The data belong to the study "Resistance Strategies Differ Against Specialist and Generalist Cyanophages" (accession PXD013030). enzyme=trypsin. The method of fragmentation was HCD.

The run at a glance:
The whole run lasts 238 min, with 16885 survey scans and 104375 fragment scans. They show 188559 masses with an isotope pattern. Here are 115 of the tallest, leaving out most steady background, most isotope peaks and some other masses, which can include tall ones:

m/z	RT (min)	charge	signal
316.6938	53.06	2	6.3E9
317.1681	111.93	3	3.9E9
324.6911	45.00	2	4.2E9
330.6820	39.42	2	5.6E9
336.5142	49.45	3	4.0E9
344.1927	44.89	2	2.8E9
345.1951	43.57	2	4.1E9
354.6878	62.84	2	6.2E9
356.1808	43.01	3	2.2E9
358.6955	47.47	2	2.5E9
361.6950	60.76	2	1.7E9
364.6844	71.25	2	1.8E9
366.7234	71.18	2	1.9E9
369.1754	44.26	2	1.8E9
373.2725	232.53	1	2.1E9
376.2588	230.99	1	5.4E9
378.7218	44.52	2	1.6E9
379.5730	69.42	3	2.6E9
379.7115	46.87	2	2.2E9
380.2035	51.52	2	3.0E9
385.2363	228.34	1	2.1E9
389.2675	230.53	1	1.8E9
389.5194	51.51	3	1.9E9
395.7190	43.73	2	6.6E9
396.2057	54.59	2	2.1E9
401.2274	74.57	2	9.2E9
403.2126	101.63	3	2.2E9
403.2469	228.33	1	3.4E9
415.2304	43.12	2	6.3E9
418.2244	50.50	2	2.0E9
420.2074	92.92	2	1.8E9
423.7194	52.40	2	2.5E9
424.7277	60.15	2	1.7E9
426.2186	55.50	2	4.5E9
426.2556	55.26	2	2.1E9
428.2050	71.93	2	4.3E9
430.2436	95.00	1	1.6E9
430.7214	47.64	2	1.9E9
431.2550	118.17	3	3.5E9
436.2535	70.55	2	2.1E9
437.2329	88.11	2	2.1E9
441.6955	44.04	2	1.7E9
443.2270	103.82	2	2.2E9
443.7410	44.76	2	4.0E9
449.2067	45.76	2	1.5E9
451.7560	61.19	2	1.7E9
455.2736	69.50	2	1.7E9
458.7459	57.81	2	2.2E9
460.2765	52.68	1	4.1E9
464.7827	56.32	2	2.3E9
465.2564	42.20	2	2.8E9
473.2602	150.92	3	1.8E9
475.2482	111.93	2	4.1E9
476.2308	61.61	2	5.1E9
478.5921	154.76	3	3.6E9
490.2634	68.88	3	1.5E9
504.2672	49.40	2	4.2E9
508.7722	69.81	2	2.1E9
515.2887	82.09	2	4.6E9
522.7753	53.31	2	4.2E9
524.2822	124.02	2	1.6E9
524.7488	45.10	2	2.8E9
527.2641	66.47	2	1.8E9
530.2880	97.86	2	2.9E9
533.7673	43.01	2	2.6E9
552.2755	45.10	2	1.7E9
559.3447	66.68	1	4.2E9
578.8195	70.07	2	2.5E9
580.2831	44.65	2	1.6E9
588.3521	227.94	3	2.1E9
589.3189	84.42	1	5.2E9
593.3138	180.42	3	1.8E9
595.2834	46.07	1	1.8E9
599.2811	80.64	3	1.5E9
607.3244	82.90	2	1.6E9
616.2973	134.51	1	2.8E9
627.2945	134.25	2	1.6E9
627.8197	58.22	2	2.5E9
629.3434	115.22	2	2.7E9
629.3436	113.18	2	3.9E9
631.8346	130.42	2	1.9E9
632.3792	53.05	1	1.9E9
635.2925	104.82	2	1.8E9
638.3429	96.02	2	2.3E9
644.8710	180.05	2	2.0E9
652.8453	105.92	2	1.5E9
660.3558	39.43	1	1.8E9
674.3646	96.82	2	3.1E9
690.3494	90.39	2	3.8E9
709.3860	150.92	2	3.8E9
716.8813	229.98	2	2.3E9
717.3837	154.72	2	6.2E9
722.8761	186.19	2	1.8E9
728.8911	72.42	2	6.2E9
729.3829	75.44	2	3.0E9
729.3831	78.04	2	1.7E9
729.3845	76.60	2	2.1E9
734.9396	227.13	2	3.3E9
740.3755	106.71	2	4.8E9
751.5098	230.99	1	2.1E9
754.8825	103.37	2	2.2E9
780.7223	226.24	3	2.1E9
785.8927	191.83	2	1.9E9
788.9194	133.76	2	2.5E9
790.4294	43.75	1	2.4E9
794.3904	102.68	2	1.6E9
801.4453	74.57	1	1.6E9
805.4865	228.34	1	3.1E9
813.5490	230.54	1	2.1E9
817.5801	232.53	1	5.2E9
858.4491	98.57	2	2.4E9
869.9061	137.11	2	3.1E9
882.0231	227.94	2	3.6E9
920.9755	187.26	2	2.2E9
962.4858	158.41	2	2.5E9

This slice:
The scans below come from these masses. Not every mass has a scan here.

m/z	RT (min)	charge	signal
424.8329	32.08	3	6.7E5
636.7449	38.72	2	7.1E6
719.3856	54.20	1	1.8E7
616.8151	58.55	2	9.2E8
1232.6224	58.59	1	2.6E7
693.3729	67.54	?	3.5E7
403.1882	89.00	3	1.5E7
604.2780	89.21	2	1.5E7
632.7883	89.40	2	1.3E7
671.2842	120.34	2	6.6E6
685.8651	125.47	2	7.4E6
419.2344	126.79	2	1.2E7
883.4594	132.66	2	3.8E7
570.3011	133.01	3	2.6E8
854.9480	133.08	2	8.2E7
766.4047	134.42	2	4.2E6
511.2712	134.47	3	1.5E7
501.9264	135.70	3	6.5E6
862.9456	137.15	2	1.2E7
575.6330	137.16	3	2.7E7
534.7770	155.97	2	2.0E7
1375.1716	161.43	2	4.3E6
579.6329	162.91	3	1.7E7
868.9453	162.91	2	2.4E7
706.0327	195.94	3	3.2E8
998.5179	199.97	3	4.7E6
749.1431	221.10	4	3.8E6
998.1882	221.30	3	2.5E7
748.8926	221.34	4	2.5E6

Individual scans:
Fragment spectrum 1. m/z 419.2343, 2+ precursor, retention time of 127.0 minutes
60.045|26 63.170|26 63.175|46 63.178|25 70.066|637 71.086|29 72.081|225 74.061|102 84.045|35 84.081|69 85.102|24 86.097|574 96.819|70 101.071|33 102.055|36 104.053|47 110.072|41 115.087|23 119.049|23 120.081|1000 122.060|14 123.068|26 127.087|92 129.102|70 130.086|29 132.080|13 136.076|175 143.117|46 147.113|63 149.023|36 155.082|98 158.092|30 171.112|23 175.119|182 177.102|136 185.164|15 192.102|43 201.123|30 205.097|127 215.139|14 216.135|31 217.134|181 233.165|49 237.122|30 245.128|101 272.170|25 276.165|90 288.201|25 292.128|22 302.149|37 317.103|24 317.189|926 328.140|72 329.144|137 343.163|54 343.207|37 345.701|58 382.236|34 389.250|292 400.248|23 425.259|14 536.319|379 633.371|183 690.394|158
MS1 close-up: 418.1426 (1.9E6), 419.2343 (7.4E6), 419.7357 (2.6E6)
Candidates, best first: {"FGPFLTR": 0.99}
Interpreted peaks: [(70.07, "immonium P"), (74.06, "immonium T"), (86.10, "immonium L/I"), (120.08, "immonium F"), (127.09, "GP-CO internal"), (155.08, "GP internal"), (158.09, "y1-NH3"), (175.12, "y1"), (177.10, "a2"), (205.10, "b2"), (215.14, "LT internal"), (217.13, "PF-CO internal"), (245.13, "PF internal"), (276.17, "y2"), (302.15, "b3"), (317.19, "y5 2+"), (345.70, "y6 2+"), (389.25, "y3"), (536.32, "y4"), (633.37, "y5"), (690.39, "y6")]

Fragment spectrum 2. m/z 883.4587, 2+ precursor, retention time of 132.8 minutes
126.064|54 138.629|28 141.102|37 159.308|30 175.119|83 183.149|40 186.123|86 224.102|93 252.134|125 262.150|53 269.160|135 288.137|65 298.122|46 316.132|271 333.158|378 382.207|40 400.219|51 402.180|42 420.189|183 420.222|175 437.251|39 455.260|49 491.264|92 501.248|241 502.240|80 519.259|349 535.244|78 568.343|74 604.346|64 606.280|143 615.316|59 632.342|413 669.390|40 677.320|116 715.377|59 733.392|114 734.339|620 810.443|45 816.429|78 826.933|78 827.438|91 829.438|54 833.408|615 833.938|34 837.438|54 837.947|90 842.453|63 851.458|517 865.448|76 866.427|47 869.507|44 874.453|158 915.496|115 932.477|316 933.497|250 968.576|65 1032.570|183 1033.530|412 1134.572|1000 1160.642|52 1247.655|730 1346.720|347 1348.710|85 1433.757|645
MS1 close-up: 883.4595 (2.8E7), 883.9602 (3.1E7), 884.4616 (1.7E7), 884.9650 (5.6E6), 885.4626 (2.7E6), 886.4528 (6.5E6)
Candidates, best first: {"M(+15.99)K(+57.02)SVITTVVGAADSASR": 0.45, "(+57.02)-M(+15.99)KSVITTVVGAADSASR": 0.30, "another sequence or form": 0.25}
Interpreted peaks under the best match: [(175.12, "y1"), (262.15, "y2"), (269.16, "b2-CH4SO"), (316.13, "b2-NH3"), (333.16, "b2"), (402.18, "b3-H2O"), (420.19, "b3"), (420.22, "y4"), (455.26, "b4-CH4SO"), (491.26, "a4"), (501.25, "b4-H2O"), (519.26, "b4"), (535.24, "y5"), (568.34, "b5-CH4SO"), (604.35, "a5"), (606.28, "y6"), (615.32, "b5-NH3"), (632.34, "b5"), (669.39, "b6-CH4SO"), (677.32, "y7"), (715.38, "b6-H2O"), (733.39, "b6"), (734.34, "y8"), (816.43, "b7-H2O"), (833.41, "y9"), (851.46, "prec-CH4SO 2+"), (869.51, "b8-CH4SO"), (874.45, "prec-H2O 2+"), (915.50, "b8-H2O"), (932.48, "y10"), (933.50, "b8"), (968.58, "b9-CH4SO"), (1032.57, "b9"), (1033.53, "y11"), (1134.57, "y12"), (1160.64, "b11"), (1247.66, "y13")]

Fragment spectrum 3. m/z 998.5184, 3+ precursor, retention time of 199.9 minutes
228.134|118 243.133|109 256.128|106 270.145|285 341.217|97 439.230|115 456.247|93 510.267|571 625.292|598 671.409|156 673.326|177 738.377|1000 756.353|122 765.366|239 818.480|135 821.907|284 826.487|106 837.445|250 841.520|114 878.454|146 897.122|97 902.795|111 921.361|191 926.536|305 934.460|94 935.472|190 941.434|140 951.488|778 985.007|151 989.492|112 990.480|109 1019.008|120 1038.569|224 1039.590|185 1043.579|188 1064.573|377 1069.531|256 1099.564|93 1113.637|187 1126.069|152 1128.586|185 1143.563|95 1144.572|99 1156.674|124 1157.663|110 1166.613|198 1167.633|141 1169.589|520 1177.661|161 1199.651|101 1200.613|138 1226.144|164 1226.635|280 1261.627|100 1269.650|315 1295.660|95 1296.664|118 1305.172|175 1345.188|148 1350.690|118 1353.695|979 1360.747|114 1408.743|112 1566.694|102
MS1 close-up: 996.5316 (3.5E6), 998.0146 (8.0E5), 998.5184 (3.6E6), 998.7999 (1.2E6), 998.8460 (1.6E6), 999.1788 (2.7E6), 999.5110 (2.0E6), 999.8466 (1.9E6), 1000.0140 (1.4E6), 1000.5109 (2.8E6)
Candidates, best first: {"SSLPASLSLTRPC(+57.02)SETELLNVIN(+0.98)ATYR": 0.99}
Interpreted peaks: [(228.13, "LN internal"), (243.13, "EL internal"), (256.13, "PAS internal"), (270.15, "b3-H2O"), (341.22, "LLN internal"), (439.23, "y3"), (456.25, "b5"), (510.27, "y4"), (625.29, "y5"), (738.38, "y6"), (837.45, "y7"), (902.80, "y24 3+"), (934.46, "y8-NH3"), (951.49, "y8"), (1019.01, "y17 2+"), (1064.57, "y9"), (1069.53, "y18 2+"), (1113.64, "b11"), (1126.07, "y19 2+"), (1128.59, "b21 2+"), (1169.59, "y20 2+"), (1177.66, "y10"), (1226.14, "y21 2+"), (1226.64, "y21 2+ iso1"), (1269.65, "y22 2+"), (1296.66, "y23-NH3 2+"), (1305.17, "y23 2+"), (1345.19, "y24-NH3 2+"), (1353.70, "y24 2+")]

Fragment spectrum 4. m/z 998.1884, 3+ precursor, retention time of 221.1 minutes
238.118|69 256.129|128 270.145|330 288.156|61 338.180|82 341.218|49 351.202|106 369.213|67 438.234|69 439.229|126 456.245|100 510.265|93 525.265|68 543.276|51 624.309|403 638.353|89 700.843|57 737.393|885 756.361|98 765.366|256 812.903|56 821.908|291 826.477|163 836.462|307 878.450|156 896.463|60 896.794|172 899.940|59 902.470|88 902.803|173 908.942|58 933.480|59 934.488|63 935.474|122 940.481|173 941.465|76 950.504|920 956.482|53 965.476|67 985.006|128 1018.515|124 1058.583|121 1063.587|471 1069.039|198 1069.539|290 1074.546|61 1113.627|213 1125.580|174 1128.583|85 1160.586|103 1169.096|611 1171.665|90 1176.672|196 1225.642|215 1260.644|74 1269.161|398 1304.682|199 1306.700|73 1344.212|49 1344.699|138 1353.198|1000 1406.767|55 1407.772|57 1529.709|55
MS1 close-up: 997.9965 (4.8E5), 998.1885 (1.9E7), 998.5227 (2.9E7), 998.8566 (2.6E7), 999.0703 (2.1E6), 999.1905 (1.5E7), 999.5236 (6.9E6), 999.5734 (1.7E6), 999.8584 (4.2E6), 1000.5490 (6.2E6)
Against scan 3, the neutral mass is about 0.99 Da lighter. The peaks in common include scan 3's b5, b11, b21 2+, y3 and y4. Shifted by that mass: scan 3's y5 to 624.31, y6 to 737.39, y7 to 836.46, y8 to 950.50, y9 to 1063.59.
Candidates, best first: {"SSLPASLSLTRPC(+57.02)SETELLNVINATYR": 0.99}
Interpreted peaks: [(238.12, "PAS-H2O internal"), (256.13, "PAS internal"), (270.15, "b3-H2O"), (288.16, "b3"), (338.18, "y2"), (341.22, "LLN internal"), (369.21, "SLPA internal"), (438.23, "b5-H2O"), (439.23, "y3"), (456.25, "b5"), (510.27, "y4"), (525.27, "b6-H2O"), (543.28, "b6"), (624.31, "y5"), (638.35, "b7-H2O"), (737.39, "y6"), (836.46, "y7"), (899.94, "b17-H2O 2+"), (902.47, "y24 3+"), (902.80, "y24 3+ iso1"), (908.94, "b17 2+"), (933.48, "y8-NH3"), (934.49, "y8-NH3 iso1"), (950.50, "y8"), (956.48, "b18-H2O 2+"), (965.48, "b18 2+"), (1018.52, "y17 2+"), (1063.59, "y9"), (1069.04, "y18 2+"), (1069.54, "y18 2+ iso1"), (1113.63, "b11"), (1125.58, "y19 2+"), (1128.58, "b21 2+"), (1160.59, "y20-NH3 2+"), (1169.10, "y20 2+"), (1176.67, "y10"), (1225.64, "y21 2+"), (1260.64, "y22-NH3 2+"), (1269.16, "y22 2+"), (1304.68, "y23 2+"), (1353.20, "y24 2+"), (1406.77, "y12"), (1407.77, "y12 iso1")]

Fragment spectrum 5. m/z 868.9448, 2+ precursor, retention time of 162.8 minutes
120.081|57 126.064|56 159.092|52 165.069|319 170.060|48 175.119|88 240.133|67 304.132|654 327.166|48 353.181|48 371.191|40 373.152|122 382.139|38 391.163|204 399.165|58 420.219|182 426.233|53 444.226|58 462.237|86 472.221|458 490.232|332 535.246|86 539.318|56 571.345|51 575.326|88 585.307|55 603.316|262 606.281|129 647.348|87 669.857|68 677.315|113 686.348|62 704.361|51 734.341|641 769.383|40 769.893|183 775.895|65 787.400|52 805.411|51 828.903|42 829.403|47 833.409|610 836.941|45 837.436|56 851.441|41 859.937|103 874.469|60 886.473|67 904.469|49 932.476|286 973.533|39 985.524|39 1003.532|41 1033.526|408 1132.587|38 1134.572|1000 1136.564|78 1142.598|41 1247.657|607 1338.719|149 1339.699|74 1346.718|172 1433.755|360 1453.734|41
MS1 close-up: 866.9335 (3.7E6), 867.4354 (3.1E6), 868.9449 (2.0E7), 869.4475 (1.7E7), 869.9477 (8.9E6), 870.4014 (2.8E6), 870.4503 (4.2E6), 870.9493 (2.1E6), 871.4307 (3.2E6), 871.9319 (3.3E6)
Candidates, best first: {"M(+15.99)K(+27.99)SVITTVVGAADSASR": 0.90}
Interpreted peaks: [(175.12, "y1"), (240.13, "b2-CH4SO"), (304.13, "b2"), (327.17, "b3-CH4SO"), (373.15, "b3-H2O"), (391.16, "b3"), (420.22, "y4"), (426.23, "b4-CH4SO"), (444.23, "b8-NH3 2+"), (462.24, "a4"), (472.22, "b4-H2O"), (490.23, "b4"), (535.25, "y5"), (539.32, "b5-CH4SO"), (585.31, "b5-H2O"), (603.32, "b5"), (606.28, "y6"), (677.32, "y7"), (686.35, "b6-H2O"), (704.36, "b6"), (734.34, "y8"), (787.40, "b7-H2O"), (805.41, "b7"), (833.41, "y9"), (836.94, "prec-CH4SO 2+"), (837.44, "prec-CH4SO 2+ iso1"), (859.94, "prec-H2O 2+"), (886.47, "b8-H2O"), (932.48, "y10"), (1033.53, "y11"), (1134.57, "y12"), (1247.66, "y13"), (1346.72, "y14"), (1433.76, "y15")]

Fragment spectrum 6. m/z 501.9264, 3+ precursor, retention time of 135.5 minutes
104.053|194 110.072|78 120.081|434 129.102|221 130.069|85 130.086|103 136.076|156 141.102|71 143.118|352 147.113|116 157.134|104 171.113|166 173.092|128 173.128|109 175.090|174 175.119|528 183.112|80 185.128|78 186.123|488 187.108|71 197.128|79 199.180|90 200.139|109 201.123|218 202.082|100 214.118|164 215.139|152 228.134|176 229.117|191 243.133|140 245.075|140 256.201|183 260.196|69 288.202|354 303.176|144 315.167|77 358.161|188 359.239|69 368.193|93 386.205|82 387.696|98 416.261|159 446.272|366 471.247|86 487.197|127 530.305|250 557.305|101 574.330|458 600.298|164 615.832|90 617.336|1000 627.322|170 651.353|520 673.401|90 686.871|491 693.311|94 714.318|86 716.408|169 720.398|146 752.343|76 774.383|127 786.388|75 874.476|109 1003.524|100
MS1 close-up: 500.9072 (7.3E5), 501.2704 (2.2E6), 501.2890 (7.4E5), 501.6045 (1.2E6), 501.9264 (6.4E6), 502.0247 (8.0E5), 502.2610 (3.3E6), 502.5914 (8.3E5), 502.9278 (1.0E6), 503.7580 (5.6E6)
Candidates, best first: {"IDELESTVSNLQR": 0.99}
Interpreted peaks: [(175.12, "y1"), (201.12, "a2"), (229.12, "b2"), (303.18, "y2"), (315.17, "SNL internal"), (358.16, "b3"), (416.26, "y3"), (471.25, "b4"), (530.31, "y4"), (617.34, "y5"), (716.41, "y6")]

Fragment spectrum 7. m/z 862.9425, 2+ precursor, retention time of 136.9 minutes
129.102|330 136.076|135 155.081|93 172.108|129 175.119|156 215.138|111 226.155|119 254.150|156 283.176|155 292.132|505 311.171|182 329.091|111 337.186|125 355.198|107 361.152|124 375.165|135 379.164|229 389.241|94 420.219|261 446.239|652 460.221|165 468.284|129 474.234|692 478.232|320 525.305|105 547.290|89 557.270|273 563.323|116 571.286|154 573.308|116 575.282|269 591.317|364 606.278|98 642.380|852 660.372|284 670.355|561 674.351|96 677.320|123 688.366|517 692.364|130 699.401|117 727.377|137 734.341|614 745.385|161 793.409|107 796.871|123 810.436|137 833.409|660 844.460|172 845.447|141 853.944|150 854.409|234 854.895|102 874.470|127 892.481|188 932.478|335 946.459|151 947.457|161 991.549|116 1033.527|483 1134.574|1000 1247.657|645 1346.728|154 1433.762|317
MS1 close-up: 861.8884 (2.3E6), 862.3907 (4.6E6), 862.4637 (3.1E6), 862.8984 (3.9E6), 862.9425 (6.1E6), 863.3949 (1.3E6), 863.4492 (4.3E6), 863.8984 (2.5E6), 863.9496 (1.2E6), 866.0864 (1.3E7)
Relative to scan 5, the neutral mass is about 12.00 Da lighter. Shared peaks include that scan's y8, y9, y10, y11, y12, y13, y14 and y15. Shifted by that mass: scan 5's b2 to 292.13, b3 to 379.16, b4 to 478.23, b5 to 591.32, b6 to 692.36.
Candidates, best first: {"M(+31.99)KSVITTVVGAADSASR": 0.85, "another sequence or form": 0.15}
Interpreted peaks: [(175.12, "y1"), (215.14, "IT internal"), (292.13, "b2"), (361.15, "b3-H2O"), (379.16, "b3"), (420.22, "y4"), (460.22, "b4-H2O"), (478.23, "b4"), (563.32, "a5"), (573.31, "b5-H2O"), (591.32, "b5"), (606.28, "y6"), (674.35, "b6-H2O"), (677.32, "y7"), (692.36, "b6"), (734.34, "y8"), (793.41, "b7"), (833.41, "y9"), (853.94, "prec-H2O 2+"), (874.47, "b8-H2O"), (892.48, "b8"), (932.48, "y10"), (991.55, "b9"), (1033.53, "y11"), (1134.57, "y12"), (1247.66, "y13"), (1346.73, "y14"), (1433.76, "y15")]

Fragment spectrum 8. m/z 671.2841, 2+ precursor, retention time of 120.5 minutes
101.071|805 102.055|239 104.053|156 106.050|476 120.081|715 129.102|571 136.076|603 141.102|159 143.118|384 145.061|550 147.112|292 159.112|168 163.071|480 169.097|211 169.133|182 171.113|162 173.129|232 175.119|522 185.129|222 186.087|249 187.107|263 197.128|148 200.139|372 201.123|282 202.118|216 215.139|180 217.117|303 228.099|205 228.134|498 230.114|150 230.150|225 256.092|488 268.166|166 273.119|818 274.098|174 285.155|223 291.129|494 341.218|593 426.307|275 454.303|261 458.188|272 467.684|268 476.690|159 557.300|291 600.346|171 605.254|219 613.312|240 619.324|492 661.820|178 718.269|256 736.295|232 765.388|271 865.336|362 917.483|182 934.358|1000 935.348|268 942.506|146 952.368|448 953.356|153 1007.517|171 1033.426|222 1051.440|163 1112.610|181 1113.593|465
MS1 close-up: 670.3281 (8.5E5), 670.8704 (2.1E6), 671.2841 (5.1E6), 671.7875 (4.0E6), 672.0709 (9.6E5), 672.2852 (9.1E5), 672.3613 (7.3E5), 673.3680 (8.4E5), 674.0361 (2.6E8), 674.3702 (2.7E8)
Candidates, best first: {"FPSASDMESVQGS": 0.99}
Interpreted peaks: [(101.07, "immonium Q"), (102.06, "immonium E"), (104.05, "immonium M"), (106.05, "y1"), (120.08, "immonium F"), (145.06, "y2-H2O"), (163.07, "y2"), (273.12, "y3-H2O"), (285.16, "VQG internal"), (291.13, "y3"), (458.19, "PSASD internal"), (605.25, "b6"), (736.30, "b7"), (865.34, "b8"), (934.36, "b9-H2O"), (952.37, "b9"), (1033.43, "b10-H2O"), (1051.44, "b10")]

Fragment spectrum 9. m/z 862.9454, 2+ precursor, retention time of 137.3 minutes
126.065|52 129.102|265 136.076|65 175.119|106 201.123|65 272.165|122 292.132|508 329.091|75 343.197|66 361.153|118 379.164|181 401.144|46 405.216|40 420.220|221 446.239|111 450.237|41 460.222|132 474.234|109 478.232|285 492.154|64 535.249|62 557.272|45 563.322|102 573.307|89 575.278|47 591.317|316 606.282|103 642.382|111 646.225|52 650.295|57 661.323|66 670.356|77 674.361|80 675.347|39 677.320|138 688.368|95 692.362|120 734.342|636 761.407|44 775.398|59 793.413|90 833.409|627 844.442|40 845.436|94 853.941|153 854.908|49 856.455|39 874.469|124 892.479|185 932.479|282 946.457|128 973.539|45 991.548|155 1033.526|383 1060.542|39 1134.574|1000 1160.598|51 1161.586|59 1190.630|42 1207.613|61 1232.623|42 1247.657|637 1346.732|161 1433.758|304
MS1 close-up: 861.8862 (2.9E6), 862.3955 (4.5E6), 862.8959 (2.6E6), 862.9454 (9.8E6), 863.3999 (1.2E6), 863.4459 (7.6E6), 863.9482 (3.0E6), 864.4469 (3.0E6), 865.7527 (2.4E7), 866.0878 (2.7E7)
The same precursor as scan 7 and at about the same time. Shared peaks include scan 7's y8, y9, y10, y11, y12, y13, y14 and y15.
Candidates, best first: {"M(+31.99)KSVITTVVGAADSASR": 0.60, "another sequence or form": 0.40}
Interpreted peaks: [(175.12, "y1"), (201.12, "TV internal"), (292.13, "b2"), (361.15, "b3-H2O"), (379.16, "b3"), (420.22, "y4"), (450.24, "a4"), (460.22, "b4-H2O"), (478.23, "b4"), (535.25, "y5"), (563.32, "a5"), (573.31, "b5-H2O"), (591.32, "b5"), (606.28, "y6"), (677.32, "y7"), (692.36, "b6"), (734.34, "y8"), (775.40, "b7-H2O"), (793.41, "b7"), (833.41, "y9"), (853.94, "prec-H2O 2+"), (874.47, "b8-H2O"), (892.48, "b8"), (932.48, "y10"), (973.54, "b9-H2O"), (991.55, "b9"), (1033.53, "y11"), (1134.57, "y12"), (1247.66, "y13"), (1346.73, "y14"), (1433.76, "y15")]

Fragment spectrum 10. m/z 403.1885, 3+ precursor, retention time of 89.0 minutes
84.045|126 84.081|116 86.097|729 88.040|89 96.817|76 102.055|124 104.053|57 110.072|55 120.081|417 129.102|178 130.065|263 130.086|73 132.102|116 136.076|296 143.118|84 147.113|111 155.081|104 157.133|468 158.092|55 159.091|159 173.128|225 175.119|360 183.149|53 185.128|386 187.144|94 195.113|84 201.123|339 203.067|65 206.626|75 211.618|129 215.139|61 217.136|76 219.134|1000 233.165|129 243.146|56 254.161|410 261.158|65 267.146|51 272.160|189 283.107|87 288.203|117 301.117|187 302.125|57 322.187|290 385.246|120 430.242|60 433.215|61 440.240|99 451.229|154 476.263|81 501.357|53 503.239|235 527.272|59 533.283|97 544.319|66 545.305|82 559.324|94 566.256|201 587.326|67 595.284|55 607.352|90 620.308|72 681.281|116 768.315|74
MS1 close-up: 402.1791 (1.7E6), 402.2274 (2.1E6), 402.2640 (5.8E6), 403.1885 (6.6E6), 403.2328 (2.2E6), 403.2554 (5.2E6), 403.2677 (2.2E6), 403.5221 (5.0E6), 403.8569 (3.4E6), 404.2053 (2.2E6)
Candidates, best first: {"RPWSDDEFR": 0.99}
Interpreted peaks: [(84.05, "immonium E-H2O"), (88.04, "immonium D"), (102.06, "immonium E"), (120.08, "immonium F"), (158.09, "y1-NH3"), (159.09, "immonium W"), (175.12, "y1"), (211.62, "b3-H2O 2+"), (254.16, "b2"), (322.19, "y2"), (433.22, "y3-H2O"), (440.24, "b3"), (451.23, "y3"), (527.27, "b4"), (566.26, "y4"), (681.28, "y5"), (768.32, "y6")]

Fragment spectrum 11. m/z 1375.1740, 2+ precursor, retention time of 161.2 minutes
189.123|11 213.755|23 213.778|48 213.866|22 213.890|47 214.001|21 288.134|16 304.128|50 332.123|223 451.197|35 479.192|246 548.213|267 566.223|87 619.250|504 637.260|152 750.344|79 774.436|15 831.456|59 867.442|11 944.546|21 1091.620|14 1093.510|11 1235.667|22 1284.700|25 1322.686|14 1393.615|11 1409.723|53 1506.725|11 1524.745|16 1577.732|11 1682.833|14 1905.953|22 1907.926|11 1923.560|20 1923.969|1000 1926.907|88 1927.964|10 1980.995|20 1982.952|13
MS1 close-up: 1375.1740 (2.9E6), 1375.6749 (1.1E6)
Candidates, best first: unknown

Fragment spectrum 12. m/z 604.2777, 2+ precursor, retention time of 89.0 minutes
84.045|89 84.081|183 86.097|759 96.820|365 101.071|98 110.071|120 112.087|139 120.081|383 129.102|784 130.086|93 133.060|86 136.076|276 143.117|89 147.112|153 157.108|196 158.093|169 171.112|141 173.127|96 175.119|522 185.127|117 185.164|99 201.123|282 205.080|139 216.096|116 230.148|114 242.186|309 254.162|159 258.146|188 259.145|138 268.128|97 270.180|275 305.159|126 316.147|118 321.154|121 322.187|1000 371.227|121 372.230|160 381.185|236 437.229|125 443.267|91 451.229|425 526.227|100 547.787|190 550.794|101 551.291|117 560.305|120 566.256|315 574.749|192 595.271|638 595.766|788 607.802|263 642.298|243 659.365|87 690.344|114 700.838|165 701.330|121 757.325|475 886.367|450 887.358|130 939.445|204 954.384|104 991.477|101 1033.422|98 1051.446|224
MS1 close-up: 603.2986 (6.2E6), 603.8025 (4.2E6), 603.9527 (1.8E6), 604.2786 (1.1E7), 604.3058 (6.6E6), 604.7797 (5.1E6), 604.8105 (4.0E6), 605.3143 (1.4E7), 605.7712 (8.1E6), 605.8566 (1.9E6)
The same neutral mass as scan 10, at another charge and at about the same time. The peaks in common include scan 10's b2, y1, y2, y3 and y4.
Candidates, best first: {"RPWSDDEFR": 0.99}
Interpreted peaks: [(84.05, "immonium E-H2O"), (112.09, "immonium R-NH3"), (120.08, "immonium F"), (157.11, "y1-H2O"), (158.09, "y1-NH3"), (175.12, "y1"), (254.16, "b2"), (305.16, "y2-NH3"), (322.19, "y2"), (451.23, "y3"), (526.23, "y8 2+"), (566.26, "y4"), (595.27, "prec-H2O 2+"), (595.77, "prec-NH3 2+"), (642.30, "b5"), (757.33, "b6"), (886.37, "b7"), (1051.45, "y8")]

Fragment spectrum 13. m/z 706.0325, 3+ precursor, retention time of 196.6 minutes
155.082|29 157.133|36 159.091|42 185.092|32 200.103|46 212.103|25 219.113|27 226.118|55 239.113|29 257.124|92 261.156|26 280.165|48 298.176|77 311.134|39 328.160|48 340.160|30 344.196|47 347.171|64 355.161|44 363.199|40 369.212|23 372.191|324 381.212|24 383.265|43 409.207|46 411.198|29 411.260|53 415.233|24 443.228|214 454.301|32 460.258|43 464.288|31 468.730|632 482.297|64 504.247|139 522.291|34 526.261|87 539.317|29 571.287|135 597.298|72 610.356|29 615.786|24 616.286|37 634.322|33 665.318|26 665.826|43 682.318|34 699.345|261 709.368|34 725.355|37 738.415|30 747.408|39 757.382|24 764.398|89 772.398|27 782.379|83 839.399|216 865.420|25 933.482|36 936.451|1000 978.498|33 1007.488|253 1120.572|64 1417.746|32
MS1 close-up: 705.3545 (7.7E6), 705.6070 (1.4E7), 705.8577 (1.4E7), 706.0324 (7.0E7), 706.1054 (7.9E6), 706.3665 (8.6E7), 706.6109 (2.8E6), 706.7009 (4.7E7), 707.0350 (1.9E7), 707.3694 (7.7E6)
Candidates, best first: not identified

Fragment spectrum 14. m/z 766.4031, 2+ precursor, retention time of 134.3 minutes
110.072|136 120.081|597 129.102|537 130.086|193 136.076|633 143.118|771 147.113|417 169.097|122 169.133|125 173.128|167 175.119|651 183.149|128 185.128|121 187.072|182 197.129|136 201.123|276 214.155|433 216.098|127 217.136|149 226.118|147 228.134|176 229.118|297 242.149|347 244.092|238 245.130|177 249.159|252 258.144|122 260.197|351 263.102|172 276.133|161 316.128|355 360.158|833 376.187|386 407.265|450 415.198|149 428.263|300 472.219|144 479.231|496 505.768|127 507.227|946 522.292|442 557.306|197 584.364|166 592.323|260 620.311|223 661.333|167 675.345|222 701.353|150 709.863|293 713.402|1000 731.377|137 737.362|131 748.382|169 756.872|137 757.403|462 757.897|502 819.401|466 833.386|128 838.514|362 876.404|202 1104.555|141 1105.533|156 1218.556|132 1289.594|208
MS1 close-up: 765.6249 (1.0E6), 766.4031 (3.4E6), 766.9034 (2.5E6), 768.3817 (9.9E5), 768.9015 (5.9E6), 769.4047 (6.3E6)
Candidates, best first: {"LPQAFFDERPVGR": 0.99}
Interpreted peaks: [(120.08, "immonium F"), (175.12, "y1"), (183.15, "a2"), (428.26, "y4"), (557.31, "b5"), (584.36, "y5"), (661.33, "y11 2+"), (701.35, "y12-NH3 2+"), (709.86, "y12 2+"), (713.40, "y6"), (757.40, "prec-H2O 2+"), (757.90, "prec-NH3 2+"), (819.40, "b7"), (1104.56, "b9"), (1105.53, "y9-NH3")]

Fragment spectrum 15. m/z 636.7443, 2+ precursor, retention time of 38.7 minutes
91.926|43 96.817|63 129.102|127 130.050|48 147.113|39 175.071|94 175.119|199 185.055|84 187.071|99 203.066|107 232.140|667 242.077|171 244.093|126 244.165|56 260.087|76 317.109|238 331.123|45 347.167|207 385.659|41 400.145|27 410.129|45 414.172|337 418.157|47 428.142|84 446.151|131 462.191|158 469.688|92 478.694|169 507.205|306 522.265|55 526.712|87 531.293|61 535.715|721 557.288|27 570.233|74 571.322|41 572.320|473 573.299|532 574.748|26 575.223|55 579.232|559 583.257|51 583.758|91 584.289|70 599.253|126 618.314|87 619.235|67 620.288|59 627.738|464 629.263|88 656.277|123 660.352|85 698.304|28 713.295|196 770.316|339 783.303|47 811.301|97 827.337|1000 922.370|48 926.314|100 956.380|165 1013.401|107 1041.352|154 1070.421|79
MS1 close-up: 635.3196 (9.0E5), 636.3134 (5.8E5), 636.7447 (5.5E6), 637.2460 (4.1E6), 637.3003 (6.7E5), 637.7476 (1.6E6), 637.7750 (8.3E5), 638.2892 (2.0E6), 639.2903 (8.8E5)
Candidates, best first: {"DSGGEGGGGHDDGR": 0.99}
Interpreted peaks: [(175.07, "a2"), (175.12, "y1"), (185.06, "b2-H2O"), (187.07, "GE internal"), (203.07, "b2"), (232.14, "y2"), (242.08, "b3-H2O"), (244.09, "GGE internal"), (260.09, "b3"), (317.11, "b4"), (331.12, "SGGE internal"), (347.17, "y3"), (385.66, "y8 2+"), (414.17, "y9 2+"), (418.16, "a5"), (428.14, "b5-H2O"), (446.15, "b5"), (462.19, "y4"), (469.69, "y10-H2O 2+"), (478.69, "y10 2+"), (507.21, "y11 2+"), (526.71, "y12-H2O 2+"), (535.72, "y12 2+"), (579.23, "y13 2+"), (599.25, "y5"), (627.74, "prec-H2O 2+"), (656.28, "y6"), (713.30, "y7"), (770.32, "y8"), (783.30, "a10"), (811.30, "b10"), (827.34, "y9"), (926.31, "b11"), (956.38, "y10"), (1013.40, "y11"), (1041.35, "b12"), (1070.42, "y12")]

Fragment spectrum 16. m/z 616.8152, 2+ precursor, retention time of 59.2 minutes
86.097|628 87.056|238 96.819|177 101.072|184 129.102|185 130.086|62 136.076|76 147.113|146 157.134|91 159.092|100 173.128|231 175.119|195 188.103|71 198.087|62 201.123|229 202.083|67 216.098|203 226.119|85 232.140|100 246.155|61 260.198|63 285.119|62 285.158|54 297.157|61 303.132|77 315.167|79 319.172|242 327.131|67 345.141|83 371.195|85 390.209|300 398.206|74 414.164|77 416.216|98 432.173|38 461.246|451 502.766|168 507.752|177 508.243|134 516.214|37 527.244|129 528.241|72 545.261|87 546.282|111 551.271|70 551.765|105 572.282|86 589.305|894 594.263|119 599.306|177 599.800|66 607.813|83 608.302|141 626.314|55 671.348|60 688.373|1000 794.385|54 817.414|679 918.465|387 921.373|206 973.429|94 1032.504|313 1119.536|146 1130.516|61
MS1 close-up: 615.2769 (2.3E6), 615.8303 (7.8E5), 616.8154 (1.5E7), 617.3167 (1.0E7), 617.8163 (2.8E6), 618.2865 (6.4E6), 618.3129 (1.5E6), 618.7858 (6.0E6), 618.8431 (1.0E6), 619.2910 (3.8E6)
Candidates, best first: {"LSNTEVQAASGR": 0.99}
Interpreted peaks: [(86.10, "immonium L/I"), (87.06, "immonium N"), (101.07, "immonium Q"), (173.13, "a2"), (175.12, "y1"), (188.10, "NT-CO internal"), (198.09, "NT-H2O internal"), (201.12, "b2"), (202.08, "SN internal"), (216.10, "NT internal"), (232.14, "y2"), (285.12, "SNT-H2O internal"), (297.16, "b3-H2O"), (303.13, "SNT internal"), (315.17, "b3"), (319.17, "y3"), (327.13, "NTE-H2O internal"), (345.14, "NTE internal"), (390.21, "y4"), (398.21, "b4-H2O"), (416.22, "b4"), (432.17, "SNTE internal"), (461.25, "y5"), (507.75, "y10-H2O 2+"), (508.24, "y10-NH3 2+"), (527.24, "b5-H2O"), (545.26, "b5"), (551.27, "y11-H2O 2+"), (551.77, "y11-NH3 2+"), (572.28, "y6-NH3"), (589.31, "y6"), (607.81, "prec-H2O 2+"), (608.30, "prec-NH3 2+"), (626.31, "b6-H2O"), (671.35, "y7-NH3"), (688.37, "y7"), (817.41, "y8"), (918.47, "y9"), (1032.50, "y10"), (1119.54, "y11")]

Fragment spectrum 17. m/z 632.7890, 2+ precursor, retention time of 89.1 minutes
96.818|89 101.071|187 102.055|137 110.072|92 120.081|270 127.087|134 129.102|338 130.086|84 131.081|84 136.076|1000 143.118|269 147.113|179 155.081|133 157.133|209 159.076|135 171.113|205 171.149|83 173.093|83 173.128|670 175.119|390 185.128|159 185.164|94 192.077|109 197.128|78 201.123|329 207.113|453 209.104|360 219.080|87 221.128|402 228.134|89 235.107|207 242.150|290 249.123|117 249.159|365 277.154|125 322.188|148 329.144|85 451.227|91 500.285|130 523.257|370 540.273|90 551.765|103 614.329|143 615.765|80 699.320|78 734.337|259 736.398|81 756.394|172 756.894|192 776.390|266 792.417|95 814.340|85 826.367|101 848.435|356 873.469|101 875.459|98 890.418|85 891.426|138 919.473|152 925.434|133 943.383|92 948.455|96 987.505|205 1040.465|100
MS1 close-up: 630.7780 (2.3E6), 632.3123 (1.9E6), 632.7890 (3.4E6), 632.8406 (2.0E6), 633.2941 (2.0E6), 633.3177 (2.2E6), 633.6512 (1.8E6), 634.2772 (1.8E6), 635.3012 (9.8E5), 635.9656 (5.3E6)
Candidates, best first: {"(+57.02)-RPWSDDEFR": 0.25, "RPWSD(+57.02)DEFR": 0.05, "another sequence or form": 0.70}
Interpreted peaks under the best match: [(102.06, "immonium E"), (120.08, "immonium F"), (175.12, "y1"), (322.19, "y2"), (451.23, "y3"), (699.32, "b5"), (814.34, "b6"), (943.38, "b7")]

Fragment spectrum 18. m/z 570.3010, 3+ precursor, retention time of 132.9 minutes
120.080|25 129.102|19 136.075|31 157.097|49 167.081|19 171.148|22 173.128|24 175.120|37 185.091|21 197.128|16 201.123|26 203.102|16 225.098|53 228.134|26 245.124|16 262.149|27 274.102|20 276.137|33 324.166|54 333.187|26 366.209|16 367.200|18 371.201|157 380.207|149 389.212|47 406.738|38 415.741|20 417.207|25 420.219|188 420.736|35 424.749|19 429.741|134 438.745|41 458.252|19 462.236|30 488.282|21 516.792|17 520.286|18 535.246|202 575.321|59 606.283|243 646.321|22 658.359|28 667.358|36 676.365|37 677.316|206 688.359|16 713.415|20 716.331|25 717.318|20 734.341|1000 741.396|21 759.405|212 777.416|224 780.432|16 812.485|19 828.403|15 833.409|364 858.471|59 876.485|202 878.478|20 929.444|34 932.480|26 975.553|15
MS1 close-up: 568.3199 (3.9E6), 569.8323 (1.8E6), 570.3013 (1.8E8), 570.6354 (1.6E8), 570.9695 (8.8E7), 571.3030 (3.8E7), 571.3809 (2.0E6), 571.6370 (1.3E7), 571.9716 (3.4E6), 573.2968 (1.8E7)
Compared with scan 5, this peptide measures about 27.99 Da lighter. Recurring here: scan 5's y1, y4, y5, y6, y7, y8, y9 and y10. Moved by the same mass: scan 5's b2 to 276.14, b4 to 462.24, b5 to 575.32, b6 to 676.37, b7 to 777.42.
Candidates, best first: {"M(+15.99)KSVITTVVGAADSASR": 0.99}
Interpreted peaks: [(129.10, "VG-CO internal"), (157.10, "VG internal"), (173.13, "TV-CO internal"), (175.12, "y1"), (185.09, "TT-H2O internal"), (201.12, "TV internal"), (203.10, "TT internal"), (228.13, "VGA internal"), (245.12, "y2-NH3"), (262.15, "y2"), (274.10, "ADS internal"), (276.14, "b2"), (333.19, "y3"), (380.21, "b7-H2O 2+"), (389.21, "b7 2+"), (417.21, "y9 2+"), (420.22, "y4"), (429.74, "b8-H2O 2+"), (438.75, "b8 2+"), (462.24, "b4"), (488.28, "b9 2+"), (516.79, "b10 2+"), (535.25, "y5"), (575.32, "b5"), (606.28, "y6"), (658.36, "b6-H2O"), (676.37, "b6"), (677.32, "y7"), (713.42, "b7-CH4SO"), (716.33, "y8-H2O"), (717.32, "y8-NH3"), (734.34, "y8"), (759.41, "b7-H2O"), (777.42, "b7"), (812.49, "b8-CH4SO"), (833.41, "y9"), (858.47, "b8-H2O"), (876.49, "b8"), (932.48, "y10"), (975.55, "b9")]

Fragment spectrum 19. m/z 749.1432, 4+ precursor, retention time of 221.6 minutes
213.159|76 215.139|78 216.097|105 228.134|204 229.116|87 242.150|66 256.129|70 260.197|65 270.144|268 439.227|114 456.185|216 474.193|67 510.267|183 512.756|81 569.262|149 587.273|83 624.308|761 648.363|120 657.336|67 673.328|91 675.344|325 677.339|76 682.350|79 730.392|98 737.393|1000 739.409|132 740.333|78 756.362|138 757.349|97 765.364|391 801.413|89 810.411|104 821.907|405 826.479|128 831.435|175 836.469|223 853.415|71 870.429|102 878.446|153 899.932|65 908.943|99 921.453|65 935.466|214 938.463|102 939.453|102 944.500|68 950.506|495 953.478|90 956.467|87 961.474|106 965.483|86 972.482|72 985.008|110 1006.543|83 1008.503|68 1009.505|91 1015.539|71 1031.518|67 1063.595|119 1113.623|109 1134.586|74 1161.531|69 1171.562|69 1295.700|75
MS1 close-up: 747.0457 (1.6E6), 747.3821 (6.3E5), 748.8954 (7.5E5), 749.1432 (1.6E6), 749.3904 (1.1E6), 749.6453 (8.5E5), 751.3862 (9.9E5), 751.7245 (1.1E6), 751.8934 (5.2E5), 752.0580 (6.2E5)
Candidates, best first: {"SSLPASLSLTRPC(+57.02)SETELLNVINATYR selected as M+1": 0.90}
Interpreted peaks: [(256.13, "PAS internal"), (270.14, "b3-H2O"), (439.23, "y3"), (510.27, "y4"), (624.31, "y5"), (677.34, "b13-NH3 2+"), (737.39, "y6"), (836.47, "y7"), (899.93, "b17-H2O 2+"), (908.94, "b17 2+"), (950.51, "y8"), (956.47, "b18-H2O 2+"), (965.48, "b18 2+"), (1009.51, "y17-H2O 2+"), (1063.60, "y9"), (1113.62, "b11")]

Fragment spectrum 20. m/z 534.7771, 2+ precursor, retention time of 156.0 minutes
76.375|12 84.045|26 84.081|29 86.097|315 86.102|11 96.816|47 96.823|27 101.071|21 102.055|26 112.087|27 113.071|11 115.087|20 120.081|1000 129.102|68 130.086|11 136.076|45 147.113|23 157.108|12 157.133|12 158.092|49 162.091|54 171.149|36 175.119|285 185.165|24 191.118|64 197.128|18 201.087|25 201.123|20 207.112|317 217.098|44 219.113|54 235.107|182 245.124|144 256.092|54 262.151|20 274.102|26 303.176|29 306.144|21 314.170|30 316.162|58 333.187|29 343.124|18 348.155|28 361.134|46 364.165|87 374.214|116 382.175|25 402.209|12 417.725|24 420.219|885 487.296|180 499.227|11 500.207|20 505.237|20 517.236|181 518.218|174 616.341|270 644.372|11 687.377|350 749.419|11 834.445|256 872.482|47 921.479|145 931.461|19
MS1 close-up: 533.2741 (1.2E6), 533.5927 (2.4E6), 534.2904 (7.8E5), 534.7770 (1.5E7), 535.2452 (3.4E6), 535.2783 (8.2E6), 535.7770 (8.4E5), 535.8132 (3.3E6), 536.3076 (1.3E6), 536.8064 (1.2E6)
Candidates, best first: {"FSFAELAQR": 0.99}
Interpreted peaks: [(84.05, "immonium E-H2O"), (86.10, "immonium L/I"), (101.07, "immonium Q"), (102.06, "immonium E"), (112.09, "immonium R-NH3"), (120.08, "immonium F"), (157.11, "y1-H2O"), (158.09, "y1-NH3"), (175.12, "y1"), (191.12, "FA-CO internal"), (201.09, "AE internal"), (207.11, "a2"), (217.10, "b2-H2O"), (219.11, "FA internal"), (235.11, "b2"), (303.18, "y2"), (306.14, "SFA internal"), (314.17, "AEL internal"), (348.16, "FAE internal"), (364.17, "b3-H2O"), (374.21, "y3"), (382.18, "b3"), (417.73, "y7 2+"), (487.30, "y4"), (616.34, "y5"), (687.38, "y6"), (834.45, "y7"), (921.48, "y8")]

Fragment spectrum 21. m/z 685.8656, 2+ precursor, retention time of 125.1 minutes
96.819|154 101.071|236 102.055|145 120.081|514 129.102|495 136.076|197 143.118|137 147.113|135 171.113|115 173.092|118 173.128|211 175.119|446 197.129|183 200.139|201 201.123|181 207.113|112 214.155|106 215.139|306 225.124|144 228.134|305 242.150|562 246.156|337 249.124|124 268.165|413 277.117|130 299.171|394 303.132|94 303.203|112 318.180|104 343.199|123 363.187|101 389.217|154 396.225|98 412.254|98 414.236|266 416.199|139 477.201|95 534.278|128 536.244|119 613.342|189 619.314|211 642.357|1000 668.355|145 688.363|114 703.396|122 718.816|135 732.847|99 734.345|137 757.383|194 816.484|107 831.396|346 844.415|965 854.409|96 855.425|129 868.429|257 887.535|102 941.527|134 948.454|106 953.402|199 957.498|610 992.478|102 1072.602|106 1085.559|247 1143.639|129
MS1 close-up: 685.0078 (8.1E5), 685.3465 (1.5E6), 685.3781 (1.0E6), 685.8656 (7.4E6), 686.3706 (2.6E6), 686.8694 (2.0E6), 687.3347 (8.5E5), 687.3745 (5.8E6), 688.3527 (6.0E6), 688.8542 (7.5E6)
Candidates, best first: {"IGFAIGHADVVDR selected as M+1": 0.35, "another sequence or form": 0.65}
Interpreted peaks: [(120.08, "immonium F"), (143.12, "a2"), (171.11, "b2"), (175.12, "y1"), (318.18, "b3"), (389.22, "b4"), (868.43, "y8")]

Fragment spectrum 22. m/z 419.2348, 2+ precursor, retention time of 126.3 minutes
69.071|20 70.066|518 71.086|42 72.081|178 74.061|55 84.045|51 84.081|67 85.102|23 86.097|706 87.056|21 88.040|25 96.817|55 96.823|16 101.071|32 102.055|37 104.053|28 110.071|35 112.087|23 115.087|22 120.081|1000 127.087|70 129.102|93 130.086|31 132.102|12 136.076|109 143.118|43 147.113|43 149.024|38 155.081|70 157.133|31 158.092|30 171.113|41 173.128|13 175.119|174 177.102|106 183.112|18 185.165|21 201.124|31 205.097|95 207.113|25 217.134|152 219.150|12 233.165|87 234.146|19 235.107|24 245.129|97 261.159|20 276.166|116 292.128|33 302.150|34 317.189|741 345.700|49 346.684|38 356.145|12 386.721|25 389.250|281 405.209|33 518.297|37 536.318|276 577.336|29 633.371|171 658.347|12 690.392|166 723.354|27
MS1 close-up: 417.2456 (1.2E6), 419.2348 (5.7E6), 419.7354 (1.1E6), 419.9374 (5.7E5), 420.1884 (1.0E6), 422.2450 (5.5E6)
Same precursor as scan 1. Recurring here: that scan's y1, y2, y3, y4, y5, y5 2+, y6 and y6 2+.
Candidates, best first: {"FGPFLTR": 0.99}
Interpreted peaks: [(70.07, "immonium P"), (74.06, "immonium T"), (86.10, "immonium L/I"), (112.09, "immonium R-NH3"), (120.08, "immonium F"), (127.09, "GP-CO internal"), (155.08, "GP internal"), (158.09, "y1-NH3"), (175.12, "y1"), (177.10, "a2"), (205.10, "b2"), (217.13, "PF-CO internal"), (233.17, "FL-CO internal"), (245.13, "PF internal"), (261.16, "FL internal"), (276.17, "y2"), (302.15, "b3"), (317.19, "y5 2+"), (345.70, "y6 2+"), (389.25, "y3"), (536.32, "y4"), (633.37, "y5"), (690.39, "y6")]

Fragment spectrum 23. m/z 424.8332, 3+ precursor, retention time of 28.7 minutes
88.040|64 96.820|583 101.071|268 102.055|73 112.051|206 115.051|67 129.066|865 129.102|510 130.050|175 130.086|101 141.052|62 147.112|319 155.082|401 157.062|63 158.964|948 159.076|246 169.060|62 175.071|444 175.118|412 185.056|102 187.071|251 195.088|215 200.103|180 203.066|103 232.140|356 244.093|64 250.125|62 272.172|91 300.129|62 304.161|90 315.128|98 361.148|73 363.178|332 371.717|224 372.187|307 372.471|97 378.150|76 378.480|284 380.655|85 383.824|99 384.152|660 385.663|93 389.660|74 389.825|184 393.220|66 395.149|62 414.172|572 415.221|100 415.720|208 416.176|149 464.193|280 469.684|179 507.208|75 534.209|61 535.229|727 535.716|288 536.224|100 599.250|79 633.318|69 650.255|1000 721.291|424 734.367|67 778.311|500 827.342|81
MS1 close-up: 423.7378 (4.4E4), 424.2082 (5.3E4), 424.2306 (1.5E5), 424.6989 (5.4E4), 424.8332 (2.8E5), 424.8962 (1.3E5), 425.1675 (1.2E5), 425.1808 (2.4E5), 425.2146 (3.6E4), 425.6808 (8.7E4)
Same neutral mass as scan 15, in a different charge state, but 10 min earlier. The peaks in common include scan 15's y1, y2, y5, y8 2+, y9, y9 2+, y11 2+ and y12 2+.
Candidates, best first: {"DSGGEGGGGHDDGR": 0.99}
Interpreted peaks: [(88.04, "a1"), (102.06, "immonium E"), (175.07, "a2"), (175.12, "y1"), (185.06, "b2-H2O"), (203.07, "b2"), (232.14, "y2"), (300.13, "y5 2+"), (385.66, "y8 2+"), (414.17, "y9 2+"), (469.68, "y10-H2O 2+"), (507.21, "y11 2+"), (535.72, "y12 2+"), (599.25, "y5"), (827.34, "y9")]

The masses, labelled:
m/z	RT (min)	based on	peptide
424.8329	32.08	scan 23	DSGGEGGGGHDDGR
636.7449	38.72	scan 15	DSGGEGGGGHDDGR
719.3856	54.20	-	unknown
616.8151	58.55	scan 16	LSNTEVQAASGR
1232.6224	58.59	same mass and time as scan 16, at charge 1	LSNTEVQAASGR
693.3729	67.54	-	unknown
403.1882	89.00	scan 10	RPWSDDEFR
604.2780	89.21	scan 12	RPWSDDEFR
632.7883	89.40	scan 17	(+57.02)-RPWSDDEFR (only a guess)
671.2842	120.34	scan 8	FPSASDMESVQGS
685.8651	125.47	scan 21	IGFAIGHADVVDR selected as M+1 (only a guess)
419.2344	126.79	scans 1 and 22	FGPFLTR
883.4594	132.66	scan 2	M(+15.99)K(+57.02)SVITTVVGAADSASR (only a guess)
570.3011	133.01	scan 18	M(+15.99)KSVITTVVGAADSASR
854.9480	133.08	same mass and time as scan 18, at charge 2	M(+15.99)KSVITTVVGAADSASR
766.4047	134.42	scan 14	LPQAFFDERPVGR
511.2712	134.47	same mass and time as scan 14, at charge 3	LPQAFFDERPVGR
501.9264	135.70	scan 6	IDELESTVSNLQR
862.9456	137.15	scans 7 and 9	M(+31.99)KSVITTVVGAADSASR
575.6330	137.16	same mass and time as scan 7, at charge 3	M(+31.99)KSVITTVVGAADSASR
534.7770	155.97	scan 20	FSFAELAQR
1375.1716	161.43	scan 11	unknown
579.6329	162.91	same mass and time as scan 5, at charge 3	M(+15.99)K(+27.99)SVITTVVGAADSASR
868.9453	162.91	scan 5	M(+15.99)K(+27.99)SVITTVVGAADSASR
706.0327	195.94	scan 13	unknown
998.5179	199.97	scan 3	SSLPASLSLTRPC(+57.02)SETELLNVIN(+0.98)ATYR
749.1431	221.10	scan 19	SSLPASLSLTRPC(+57.02)SETELLNVINATYR selected as M+1
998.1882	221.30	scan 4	SSLPASLSLTRPC(+57.02)SETELLNVINATYR
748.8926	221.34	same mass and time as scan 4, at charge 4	SSLPASLSLTRPC(+57.02)SETELLNVINATYR